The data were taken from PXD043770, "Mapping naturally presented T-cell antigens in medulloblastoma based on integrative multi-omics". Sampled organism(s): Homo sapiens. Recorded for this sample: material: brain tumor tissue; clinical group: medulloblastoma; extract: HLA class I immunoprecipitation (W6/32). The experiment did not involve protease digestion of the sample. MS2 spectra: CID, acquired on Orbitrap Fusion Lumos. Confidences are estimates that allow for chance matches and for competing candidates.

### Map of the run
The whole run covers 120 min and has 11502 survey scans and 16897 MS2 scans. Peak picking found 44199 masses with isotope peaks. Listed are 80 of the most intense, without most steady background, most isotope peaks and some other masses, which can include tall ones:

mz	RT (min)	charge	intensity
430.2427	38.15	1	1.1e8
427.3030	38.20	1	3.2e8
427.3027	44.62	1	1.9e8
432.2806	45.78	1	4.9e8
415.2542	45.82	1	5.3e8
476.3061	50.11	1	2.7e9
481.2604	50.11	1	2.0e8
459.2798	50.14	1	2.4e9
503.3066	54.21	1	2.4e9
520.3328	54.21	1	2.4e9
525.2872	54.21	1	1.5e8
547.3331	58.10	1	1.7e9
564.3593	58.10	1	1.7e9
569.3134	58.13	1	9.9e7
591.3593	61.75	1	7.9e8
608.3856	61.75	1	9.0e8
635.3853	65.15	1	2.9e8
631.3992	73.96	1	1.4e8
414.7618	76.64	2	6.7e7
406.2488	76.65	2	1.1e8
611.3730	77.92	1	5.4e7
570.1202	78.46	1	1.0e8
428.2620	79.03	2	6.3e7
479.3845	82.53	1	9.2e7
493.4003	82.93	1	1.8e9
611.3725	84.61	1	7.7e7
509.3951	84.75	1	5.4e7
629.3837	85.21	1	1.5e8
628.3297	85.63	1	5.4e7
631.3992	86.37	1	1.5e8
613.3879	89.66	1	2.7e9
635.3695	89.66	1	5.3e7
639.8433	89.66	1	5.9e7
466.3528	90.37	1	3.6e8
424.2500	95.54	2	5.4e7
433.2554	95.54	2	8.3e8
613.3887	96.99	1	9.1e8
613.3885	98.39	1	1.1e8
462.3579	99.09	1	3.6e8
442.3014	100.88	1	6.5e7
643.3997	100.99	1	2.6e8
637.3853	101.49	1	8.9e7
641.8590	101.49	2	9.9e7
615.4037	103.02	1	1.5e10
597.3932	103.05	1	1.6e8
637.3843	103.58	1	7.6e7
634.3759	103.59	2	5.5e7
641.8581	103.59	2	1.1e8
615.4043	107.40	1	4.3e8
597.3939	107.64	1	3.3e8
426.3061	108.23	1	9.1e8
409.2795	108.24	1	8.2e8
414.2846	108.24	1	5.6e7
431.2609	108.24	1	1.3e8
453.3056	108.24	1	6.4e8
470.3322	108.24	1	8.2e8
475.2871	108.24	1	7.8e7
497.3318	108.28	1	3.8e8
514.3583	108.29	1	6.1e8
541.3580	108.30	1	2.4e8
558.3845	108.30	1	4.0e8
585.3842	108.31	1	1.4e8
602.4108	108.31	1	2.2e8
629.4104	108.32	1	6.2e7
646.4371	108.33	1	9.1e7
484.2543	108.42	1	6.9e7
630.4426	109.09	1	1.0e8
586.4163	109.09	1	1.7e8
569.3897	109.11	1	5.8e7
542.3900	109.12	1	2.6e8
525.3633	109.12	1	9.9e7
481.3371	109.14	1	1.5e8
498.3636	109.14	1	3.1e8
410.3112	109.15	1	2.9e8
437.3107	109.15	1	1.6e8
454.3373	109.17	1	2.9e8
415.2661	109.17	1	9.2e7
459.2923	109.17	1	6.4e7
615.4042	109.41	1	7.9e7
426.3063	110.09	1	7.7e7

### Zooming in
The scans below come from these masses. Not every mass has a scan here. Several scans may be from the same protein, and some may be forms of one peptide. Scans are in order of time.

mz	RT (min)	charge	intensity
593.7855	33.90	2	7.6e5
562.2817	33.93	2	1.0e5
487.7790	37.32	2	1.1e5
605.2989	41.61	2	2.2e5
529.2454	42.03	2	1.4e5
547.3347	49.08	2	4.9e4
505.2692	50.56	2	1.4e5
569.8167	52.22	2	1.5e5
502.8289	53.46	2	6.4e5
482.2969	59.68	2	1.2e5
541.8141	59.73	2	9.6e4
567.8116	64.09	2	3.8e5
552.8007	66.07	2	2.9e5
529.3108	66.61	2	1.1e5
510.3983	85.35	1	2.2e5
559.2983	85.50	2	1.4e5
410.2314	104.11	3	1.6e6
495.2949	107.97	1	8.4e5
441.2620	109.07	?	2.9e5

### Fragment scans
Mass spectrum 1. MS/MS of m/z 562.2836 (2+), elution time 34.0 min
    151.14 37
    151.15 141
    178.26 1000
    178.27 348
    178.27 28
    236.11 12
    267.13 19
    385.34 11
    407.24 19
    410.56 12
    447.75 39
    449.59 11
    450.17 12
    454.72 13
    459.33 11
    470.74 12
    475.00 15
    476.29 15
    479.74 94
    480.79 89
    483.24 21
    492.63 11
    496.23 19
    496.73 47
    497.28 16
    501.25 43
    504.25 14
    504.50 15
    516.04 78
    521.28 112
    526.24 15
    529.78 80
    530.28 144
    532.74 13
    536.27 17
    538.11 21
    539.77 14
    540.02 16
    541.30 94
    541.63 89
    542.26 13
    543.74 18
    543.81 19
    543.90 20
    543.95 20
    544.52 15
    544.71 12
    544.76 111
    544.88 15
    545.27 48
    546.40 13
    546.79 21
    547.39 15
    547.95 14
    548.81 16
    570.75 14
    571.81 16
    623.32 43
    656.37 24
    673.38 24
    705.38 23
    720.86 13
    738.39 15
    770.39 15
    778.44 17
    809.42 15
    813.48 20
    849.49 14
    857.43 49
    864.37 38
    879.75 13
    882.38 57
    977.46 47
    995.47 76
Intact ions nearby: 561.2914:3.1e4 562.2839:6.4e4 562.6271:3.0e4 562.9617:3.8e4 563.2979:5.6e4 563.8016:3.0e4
Annotated peaks: 267.13 y2, 501.25 y4, 882.38 y7, 995.47 y8, 476.29 b4, 623.32 b5, 857.43 b7, 479.74 b8^2, 483.24 y4-18, 864.37 y7-18, 977.46 y8-18, 470.74 b8-18^2, 530.28 precursor-64^2
Rank 1: KLAYM(ox)PHTF, 90%

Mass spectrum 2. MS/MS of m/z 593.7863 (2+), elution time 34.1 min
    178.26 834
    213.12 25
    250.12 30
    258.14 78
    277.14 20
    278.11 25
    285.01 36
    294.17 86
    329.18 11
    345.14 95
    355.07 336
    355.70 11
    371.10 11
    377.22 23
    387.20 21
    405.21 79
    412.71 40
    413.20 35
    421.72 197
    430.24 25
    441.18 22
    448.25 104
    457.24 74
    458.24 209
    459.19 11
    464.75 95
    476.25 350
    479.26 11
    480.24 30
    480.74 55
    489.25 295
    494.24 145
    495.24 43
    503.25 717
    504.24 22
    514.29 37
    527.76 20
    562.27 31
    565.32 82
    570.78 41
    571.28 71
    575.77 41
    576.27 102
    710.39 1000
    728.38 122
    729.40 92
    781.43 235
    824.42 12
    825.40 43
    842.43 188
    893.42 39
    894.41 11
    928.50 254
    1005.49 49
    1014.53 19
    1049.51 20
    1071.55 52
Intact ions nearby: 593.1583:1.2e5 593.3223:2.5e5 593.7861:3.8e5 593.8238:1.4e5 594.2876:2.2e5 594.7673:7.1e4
Annotated peaks: 345.14 y2, 459.19 y3, 1049.51 y8, 294.17 b2, 565.32 b5, 728.38 b6, 842.43 b7, 421.72 b7^2, 1005.49 b8, 503.25 b8^2, 441.18 y3-18, 277.14 b2-17, 824.42 b7-18, 825.40 b7-17, 412.71 b7-18^2, 413.20 b7-17^2, 494.24 b8-18^2
Rank 1: HRTGLYNYY, 99%

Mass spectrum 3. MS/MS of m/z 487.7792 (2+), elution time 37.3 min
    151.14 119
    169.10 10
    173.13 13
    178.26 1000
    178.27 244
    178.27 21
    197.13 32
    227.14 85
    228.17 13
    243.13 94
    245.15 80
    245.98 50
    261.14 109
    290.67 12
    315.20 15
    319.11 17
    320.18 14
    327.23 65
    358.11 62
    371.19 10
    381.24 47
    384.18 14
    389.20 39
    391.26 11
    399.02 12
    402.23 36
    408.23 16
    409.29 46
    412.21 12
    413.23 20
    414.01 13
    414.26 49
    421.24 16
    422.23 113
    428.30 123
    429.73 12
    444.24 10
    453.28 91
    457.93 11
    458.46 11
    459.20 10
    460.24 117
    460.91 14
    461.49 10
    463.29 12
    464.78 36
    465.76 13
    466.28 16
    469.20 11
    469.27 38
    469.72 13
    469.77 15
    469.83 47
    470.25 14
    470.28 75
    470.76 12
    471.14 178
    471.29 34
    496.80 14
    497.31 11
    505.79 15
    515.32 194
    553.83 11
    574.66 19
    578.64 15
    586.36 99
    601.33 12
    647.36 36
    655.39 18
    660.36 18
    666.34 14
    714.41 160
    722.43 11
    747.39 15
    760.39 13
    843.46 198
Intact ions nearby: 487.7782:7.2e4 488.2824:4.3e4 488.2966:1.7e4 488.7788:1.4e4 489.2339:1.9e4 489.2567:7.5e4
Annotated peaks: 261.14 y2, 389.20 y3, 460.24 y4, 660.36 y6, 747.39 y7, 228.17 b2, 315.20 b3, 402.23 b4, 515.32 b5, 586.36 b6, 714.41 b7, 843.46 b8, 422.23 b8^2, 243.13 y2-18, 371.19 y3-18, 413.23 b8-18^2
Rank 1: KVSSIAQEI, 99%

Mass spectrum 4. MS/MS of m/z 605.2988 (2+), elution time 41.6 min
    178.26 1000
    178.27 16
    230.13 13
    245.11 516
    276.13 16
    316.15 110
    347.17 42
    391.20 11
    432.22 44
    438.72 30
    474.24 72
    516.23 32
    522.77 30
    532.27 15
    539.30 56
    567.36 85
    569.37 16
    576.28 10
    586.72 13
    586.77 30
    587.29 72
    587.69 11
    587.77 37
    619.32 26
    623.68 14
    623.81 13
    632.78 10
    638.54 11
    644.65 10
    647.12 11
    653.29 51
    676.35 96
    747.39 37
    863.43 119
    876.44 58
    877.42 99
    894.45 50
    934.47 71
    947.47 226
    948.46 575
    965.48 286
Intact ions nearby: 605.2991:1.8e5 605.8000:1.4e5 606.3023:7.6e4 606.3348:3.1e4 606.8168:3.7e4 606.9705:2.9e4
Annotated peaks: 245.11 y2, 316.15 y3, 516.23 y5, 653.29 y6, 863.43 y8, 432.22 y8^2, 934.47 y9, 276.13 b2, 347.17 b3, 894.45 b8, 965.48 b9, 539.30 b5-18, 676.35 b6-18, 747.39 b7-18, 876.44 b8-18, 877.42 b8-17, 438.72 b8-18^2, 947.47 b9-18, 948.46 b9-17, 474.24 b9-18^2, 522.77 b10-18^2, 619.32 int PIHAEA
Rank 1: QFAPIHAEAPE, 99%

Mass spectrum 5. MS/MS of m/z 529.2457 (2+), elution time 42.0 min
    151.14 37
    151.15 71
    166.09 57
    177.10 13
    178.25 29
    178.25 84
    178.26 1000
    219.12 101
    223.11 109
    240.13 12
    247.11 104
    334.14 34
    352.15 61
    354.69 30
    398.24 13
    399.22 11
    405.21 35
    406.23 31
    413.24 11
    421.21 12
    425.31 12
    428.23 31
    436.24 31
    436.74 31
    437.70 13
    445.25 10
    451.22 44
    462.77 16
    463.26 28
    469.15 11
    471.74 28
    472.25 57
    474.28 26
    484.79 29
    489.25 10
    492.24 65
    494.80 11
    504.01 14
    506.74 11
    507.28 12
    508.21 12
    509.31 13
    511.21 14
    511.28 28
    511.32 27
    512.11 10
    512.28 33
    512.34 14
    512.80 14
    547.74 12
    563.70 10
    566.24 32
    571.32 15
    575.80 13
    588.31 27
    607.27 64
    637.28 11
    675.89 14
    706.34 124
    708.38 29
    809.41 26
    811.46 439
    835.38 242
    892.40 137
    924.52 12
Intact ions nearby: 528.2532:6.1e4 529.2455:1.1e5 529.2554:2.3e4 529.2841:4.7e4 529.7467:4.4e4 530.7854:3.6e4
Annotated peaks: 166.09 y1, 223.11 y2, 421.21 y4, 607.27 y6, 451.22 b4, 637.28 b6, 835.38 b8, 892.40 b9
Rank 1: SLYSEGTPGF, 70% or GTSSIPYEGF, 5%
More than one sequence is compatible with the scan.

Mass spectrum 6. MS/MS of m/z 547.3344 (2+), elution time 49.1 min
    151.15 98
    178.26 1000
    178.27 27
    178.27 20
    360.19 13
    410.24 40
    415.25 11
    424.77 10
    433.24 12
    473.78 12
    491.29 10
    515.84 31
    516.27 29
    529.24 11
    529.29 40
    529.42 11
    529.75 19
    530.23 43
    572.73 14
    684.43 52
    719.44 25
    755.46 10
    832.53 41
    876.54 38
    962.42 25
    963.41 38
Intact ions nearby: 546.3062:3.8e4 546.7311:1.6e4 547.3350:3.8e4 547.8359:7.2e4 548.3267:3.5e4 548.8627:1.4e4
Annotated peaks: 684.43 y6, 755.46 y7, 410.24 b4, 719.44 b7, 832.53 b8
Rank 1: (pyro)-QVKAPLVLKD, 90%

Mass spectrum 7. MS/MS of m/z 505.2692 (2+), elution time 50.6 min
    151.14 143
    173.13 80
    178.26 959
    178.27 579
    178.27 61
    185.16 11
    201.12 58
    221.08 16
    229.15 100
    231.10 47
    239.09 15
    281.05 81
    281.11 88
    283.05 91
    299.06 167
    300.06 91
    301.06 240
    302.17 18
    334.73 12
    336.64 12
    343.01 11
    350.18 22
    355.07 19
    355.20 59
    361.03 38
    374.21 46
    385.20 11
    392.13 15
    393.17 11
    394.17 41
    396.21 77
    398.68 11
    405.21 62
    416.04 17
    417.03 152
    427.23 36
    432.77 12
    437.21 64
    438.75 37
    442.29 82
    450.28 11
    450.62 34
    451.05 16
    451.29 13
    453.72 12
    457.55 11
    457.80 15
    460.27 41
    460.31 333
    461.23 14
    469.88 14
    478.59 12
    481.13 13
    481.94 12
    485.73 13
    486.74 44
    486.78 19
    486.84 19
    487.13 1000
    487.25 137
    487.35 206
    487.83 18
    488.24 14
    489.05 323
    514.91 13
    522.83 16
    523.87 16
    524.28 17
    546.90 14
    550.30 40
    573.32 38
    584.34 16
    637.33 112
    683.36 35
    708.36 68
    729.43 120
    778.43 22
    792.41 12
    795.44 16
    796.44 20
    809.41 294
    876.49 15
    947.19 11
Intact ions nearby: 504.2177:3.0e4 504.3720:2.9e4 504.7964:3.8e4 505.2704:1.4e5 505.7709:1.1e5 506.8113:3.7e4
Annotated peaks: 281.11 y2, 437.21 y3, 550.30 y4, 637.33 y5, 708.36 y6, 809.41 y7, 405.21 y7^2, 201.12 b2, 302.17 b3, 573.32 b6, 729.43 b7, 876.49 b8, 438.75 b8^2, 396.21 y7-18^2, 355.20 b4-18, 173.13 a2
Rank 1: SITASLRFD, 99%

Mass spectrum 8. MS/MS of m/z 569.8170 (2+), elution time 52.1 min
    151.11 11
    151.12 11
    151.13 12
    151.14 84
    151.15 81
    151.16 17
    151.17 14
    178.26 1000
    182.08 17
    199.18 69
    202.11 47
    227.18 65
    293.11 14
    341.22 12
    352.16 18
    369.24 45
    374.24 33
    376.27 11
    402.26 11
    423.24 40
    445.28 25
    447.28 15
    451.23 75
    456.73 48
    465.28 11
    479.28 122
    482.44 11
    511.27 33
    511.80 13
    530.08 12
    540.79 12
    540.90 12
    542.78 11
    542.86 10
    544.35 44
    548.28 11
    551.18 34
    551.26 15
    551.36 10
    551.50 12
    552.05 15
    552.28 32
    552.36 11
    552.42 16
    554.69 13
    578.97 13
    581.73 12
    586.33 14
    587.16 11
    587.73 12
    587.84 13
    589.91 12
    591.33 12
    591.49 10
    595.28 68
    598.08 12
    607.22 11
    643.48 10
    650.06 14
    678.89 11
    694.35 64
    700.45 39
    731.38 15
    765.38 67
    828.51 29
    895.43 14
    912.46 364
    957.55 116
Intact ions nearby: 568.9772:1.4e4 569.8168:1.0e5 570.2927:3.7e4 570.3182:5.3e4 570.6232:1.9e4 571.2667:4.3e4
Annotated peaks: 182.08 y1, 595.28 y4, 694.35 y5, 765.38 y6, 912.46 y7, 456.73 y7^2, 227.18 b2, 374.24 b3, 445.28 b4, 544.35 b5, 700.45 b6, 828.51 b7, 957.55 b8, 479.28 b8^2, 293.11 y2-18, 895.43 y7-17, 199.18 a2
Rank 1: IIFAVRQEY, 99%

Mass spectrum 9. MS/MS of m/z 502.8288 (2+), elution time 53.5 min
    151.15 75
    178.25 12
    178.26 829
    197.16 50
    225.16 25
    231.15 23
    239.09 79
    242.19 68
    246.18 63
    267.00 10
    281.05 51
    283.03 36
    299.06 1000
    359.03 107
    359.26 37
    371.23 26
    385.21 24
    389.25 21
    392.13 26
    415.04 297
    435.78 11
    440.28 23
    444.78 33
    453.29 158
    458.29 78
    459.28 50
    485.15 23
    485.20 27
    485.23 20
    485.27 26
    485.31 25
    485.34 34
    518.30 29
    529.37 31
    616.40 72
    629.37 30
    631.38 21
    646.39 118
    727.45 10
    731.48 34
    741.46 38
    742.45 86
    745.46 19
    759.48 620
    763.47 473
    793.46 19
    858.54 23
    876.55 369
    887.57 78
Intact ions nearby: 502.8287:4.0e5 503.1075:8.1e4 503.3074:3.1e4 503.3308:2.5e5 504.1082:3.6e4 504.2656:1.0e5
Annotated peaks: 246.18 y2, 359.26 y3, 529.37 y5, 616.40 y6, 763.47 y7, 876.55 y8, 242.19 b2, 389.25 b3, 646.39 b6, 759.48 b7, 887.57 b8, 745.46 y7-18, 858.54 y8-18, 225.16 b2-17, 629.37 b6-17, 741.46 b7-18, 742.45 b7-17, 435.78 b8-17^2, 731.48 a7, 371.23 int SGLL
Rank 1: KIFSGLLKV, 99%

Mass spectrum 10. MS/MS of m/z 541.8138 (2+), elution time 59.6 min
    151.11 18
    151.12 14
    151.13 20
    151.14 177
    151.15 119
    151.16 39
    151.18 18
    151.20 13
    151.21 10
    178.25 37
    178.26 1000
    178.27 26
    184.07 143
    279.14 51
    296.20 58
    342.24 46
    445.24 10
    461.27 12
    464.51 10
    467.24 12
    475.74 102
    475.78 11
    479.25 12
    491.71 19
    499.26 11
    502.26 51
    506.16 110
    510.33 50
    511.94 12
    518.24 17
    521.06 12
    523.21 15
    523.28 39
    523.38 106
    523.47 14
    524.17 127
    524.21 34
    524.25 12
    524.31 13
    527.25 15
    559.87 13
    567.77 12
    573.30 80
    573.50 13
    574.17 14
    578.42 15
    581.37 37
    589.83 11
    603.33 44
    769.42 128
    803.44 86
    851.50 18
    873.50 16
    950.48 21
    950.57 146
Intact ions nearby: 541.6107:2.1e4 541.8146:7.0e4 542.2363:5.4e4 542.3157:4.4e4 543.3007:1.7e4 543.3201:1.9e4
Annotated peaks: 445.24 y4, 502.26 y5, 573.30 y6, 769.42 y8, 510.33 b5, 581.37 b6, 851.50 b9, 950.57 b10, 296.20 b3-18
Rank 1: VTLPVAGNVVN, 99%
Likely also present: RIFGESIM(ox)I (2+, m/z 541.29): 279.14 y2, 479.25 y4, 603.33 b5, 803.44 b7, 950.48 b8

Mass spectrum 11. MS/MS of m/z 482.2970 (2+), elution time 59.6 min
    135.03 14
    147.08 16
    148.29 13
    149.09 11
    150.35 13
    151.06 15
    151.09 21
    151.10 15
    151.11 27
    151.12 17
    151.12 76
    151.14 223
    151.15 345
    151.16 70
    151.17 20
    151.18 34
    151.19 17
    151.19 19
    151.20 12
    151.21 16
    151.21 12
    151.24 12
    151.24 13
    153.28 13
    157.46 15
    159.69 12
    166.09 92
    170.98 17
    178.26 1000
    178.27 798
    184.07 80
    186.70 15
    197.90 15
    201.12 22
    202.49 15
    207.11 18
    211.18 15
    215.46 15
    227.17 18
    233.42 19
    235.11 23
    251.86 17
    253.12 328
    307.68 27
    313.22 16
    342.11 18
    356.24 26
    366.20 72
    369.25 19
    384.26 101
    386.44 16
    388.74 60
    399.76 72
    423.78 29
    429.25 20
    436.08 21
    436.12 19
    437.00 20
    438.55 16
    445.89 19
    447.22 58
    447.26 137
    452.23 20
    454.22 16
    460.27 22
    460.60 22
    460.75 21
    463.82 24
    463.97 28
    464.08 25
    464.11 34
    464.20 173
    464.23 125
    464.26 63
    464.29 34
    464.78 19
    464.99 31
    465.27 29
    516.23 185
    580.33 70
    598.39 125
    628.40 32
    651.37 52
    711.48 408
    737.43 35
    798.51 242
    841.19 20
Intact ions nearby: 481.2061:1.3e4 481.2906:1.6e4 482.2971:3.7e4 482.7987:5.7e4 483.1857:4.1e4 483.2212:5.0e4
Annotated peaks: 166.09 y1, 253.12 y2, 366.20 y3, 580.33 y5, 651.37 y6, 313.22 b3, 384.26 b4, 598.39 b6, 711.48 b7, 356.24 b7^2, 798.51 b8, 399.76 b8^2, 235.11 y2-18
Rank 1: KIAATIISF, 99%

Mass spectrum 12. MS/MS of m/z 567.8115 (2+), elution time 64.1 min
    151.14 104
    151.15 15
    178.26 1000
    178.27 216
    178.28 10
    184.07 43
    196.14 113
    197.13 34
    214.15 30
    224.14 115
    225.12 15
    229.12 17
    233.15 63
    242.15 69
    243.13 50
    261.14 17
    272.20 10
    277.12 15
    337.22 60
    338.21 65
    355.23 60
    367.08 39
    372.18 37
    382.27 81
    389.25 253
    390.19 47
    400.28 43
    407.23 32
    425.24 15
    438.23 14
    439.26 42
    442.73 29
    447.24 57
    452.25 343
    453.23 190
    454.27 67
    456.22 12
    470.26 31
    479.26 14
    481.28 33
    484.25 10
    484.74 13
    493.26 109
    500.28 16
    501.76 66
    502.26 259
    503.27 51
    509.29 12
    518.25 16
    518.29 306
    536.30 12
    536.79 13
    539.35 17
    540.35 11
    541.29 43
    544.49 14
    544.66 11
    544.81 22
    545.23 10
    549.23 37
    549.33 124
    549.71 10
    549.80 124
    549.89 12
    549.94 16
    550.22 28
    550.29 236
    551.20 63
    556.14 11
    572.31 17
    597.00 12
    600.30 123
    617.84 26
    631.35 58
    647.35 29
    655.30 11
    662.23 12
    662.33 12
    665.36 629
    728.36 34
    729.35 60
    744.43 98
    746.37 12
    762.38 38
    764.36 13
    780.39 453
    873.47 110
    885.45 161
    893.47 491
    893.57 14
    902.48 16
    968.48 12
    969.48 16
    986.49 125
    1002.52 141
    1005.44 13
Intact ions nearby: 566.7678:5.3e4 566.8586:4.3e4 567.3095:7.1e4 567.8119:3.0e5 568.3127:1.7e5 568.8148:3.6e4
Annotated peaks: 233.15 y2, 389.25 y3, 518.29 y4, 665.36 y5, 780.39 y6, 893.47 y7, 447.24 y7^2, 242.15 b2, 355.23 b3, 470.26 b4, 746.37 b6, 902.48 b7, 502.26 b8^2, 500.28 y4-18, 647.35 y5-18, 762.38 y6-18, 438.23 y7-18^2, 224.14 b2-18, 225.12 b2-17, 337.22 b3-18, 338.21 b3-17, 452.25 b4-18, 453.23 b4-17, 600.30 b5-17, 728.36 b6-18, 729.35 b6-17, 885.45 b7-17, 442.73 b7-18^2, 986.49 b8-17, 493.26 b8-18^2, 214.15 a2, 229.12 int LD, 277.12 int FE
Rank 1: QLLDFERTL, 99%

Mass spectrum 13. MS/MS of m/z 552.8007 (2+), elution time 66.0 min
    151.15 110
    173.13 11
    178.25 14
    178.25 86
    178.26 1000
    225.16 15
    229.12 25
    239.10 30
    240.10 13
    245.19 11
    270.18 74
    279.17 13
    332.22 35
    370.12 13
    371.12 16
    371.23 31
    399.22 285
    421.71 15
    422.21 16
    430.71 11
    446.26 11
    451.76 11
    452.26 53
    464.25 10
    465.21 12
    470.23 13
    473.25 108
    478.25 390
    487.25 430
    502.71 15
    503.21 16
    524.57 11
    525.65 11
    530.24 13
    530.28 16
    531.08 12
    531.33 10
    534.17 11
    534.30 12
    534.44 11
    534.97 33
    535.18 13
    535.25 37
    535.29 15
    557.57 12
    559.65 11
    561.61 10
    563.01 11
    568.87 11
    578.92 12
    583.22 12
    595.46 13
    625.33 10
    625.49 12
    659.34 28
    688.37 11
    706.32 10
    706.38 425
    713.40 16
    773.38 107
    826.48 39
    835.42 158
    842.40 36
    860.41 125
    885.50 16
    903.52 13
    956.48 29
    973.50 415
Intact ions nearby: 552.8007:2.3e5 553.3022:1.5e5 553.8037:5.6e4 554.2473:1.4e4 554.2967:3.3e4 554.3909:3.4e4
Annotated peaks: 245.19 y2, 332.22 y3, 446.26 y4, 706.38 y6, 835.42 y7, 270.18 b3, 399.22 b4, 659.34 b6, 773.38 b7, 860.41 b8, 973.50 b9, 688.37 y6-18, 842.40 b8-18, 371.23 a4
Rank 1: AVVEPYNSIL, 99%

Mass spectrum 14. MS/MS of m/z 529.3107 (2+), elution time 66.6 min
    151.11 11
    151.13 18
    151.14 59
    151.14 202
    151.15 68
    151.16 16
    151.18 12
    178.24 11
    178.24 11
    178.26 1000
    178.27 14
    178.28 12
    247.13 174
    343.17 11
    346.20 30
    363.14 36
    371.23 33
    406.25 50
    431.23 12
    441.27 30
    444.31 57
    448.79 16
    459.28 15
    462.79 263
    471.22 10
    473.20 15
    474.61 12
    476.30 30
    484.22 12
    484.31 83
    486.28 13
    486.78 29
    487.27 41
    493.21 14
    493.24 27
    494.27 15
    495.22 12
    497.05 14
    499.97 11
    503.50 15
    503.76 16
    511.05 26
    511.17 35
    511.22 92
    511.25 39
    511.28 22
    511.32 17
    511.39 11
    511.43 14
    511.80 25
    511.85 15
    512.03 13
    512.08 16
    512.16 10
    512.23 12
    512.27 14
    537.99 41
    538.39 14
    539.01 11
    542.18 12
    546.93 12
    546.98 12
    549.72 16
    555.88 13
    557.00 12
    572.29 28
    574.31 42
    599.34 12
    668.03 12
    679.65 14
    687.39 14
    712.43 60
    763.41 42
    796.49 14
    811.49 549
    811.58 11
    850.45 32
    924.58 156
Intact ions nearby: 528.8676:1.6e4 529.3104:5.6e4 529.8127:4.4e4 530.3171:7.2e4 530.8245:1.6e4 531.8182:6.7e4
Annotated peaks: 247.13 y2, 346.20 y3, 459.28 y4, 574.31 y5, 687.39 y6, 371.23 b3, 484.31 b4, 599.34 b5, 712.43 b6, 811.49 b7, 406.25 b7^2, 924.58 b8, 462.79 b8^2, 441.27 y4-18
Rank 1: KEIIDLVLD, 99%

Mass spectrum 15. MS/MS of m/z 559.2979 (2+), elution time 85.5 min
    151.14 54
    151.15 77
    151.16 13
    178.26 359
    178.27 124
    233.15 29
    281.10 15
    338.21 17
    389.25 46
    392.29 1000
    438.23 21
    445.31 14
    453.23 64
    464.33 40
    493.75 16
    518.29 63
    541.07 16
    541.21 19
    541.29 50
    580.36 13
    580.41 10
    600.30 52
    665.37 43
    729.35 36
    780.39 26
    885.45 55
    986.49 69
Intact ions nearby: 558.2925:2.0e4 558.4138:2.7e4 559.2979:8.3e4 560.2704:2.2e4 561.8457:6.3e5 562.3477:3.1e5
Relative to scan 12, this peptide measures about 17.03 Da lighter. Recurring here: scan 12's y2, y3, y4, y5 and y6. Shifted by that mass, divided by the ion's charge: scan 12's b3 to 338.21, b4 to 453.23, b6 to 729.35, b7 to 885.45, b8^2 to 493.75.
Annotated peaks: 233.15 y2, 389.25 y3, 518.29 y4, 665.37 y5, 780.39 y6, 338.21 b3, 453.23 b4, 600.30 b5, 729.35 b6, 885.45 b7, 986.49 b8, 493.75 b8^2, 438.23 y7-18^2
Rank 1: (pyro)-QLLDFERTL, 99%

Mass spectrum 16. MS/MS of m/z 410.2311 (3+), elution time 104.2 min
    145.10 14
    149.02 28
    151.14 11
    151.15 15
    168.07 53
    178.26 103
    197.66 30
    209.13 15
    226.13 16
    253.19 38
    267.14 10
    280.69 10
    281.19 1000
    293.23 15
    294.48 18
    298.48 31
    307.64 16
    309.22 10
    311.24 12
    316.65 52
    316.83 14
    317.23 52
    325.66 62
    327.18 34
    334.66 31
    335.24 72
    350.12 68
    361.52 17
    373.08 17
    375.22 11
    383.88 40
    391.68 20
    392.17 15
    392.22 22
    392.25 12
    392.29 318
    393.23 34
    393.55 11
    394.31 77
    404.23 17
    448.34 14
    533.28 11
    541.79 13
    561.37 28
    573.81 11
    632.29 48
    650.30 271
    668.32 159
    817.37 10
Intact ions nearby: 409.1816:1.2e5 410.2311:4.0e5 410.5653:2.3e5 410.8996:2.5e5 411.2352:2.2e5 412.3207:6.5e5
Annotated peaks: nothing assigned
Rank 1: unidentified

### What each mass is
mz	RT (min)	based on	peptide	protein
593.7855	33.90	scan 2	HRTGLYNYY	SERPINH1
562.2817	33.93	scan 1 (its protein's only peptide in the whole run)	KLAYM(ox)PHTF	OGT (rests on one peptide)
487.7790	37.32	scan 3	KVSSIAQEI	RAPGEF5
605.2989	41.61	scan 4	QFAPIHAEAPE	ATP5F1B
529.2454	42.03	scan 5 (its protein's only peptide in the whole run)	SLYSEGTPGF (uncertain)	LOXL1, if the peptide is right (rests on one peptide)
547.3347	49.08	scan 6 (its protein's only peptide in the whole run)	(pyro)-QVKAPLVLKD	PARK7 (rests on one peptide)
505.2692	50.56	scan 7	SITASLRFD	TUBA1A (or a close relative)
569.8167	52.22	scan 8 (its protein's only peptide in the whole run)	IIFAVRQEY	MOCS2 (rests on one peptide)
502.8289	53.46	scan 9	KIFSGLLKV	STAB1
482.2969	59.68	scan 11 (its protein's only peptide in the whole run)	KIAATIISF	PDE5A (rests on one peptide)
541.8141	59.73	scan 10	VTLPVAGNVVN	NFYA
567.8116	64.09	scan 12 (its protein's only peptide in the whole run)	QLLDFERTL	DUSP6 (or a close relative) (rests on one peptide)
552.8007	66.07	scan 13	AVVEPYNSIL	TUBA1A (or a close relative)
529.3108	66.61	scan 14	KEIIDLVLD	TUBA1A (or a close relative)
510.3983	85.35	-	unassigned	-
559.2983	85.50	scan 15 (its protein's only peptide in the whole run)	(pyro)-QLLDFERTL	DUSP6 (or a close relative) (rests on one peptide)
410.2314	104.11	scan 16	unassigned	-
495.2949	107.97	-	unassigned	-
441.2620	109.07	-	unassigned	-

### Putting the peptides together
- Scans 7, 13 and 14: 3 peptides of Tubulin alpha-1A chain (TUBA1A, Q71U36). These scans cover residues 112-120, 180-189 and 237-245 of its 451 residues. Each could also come from a close relative.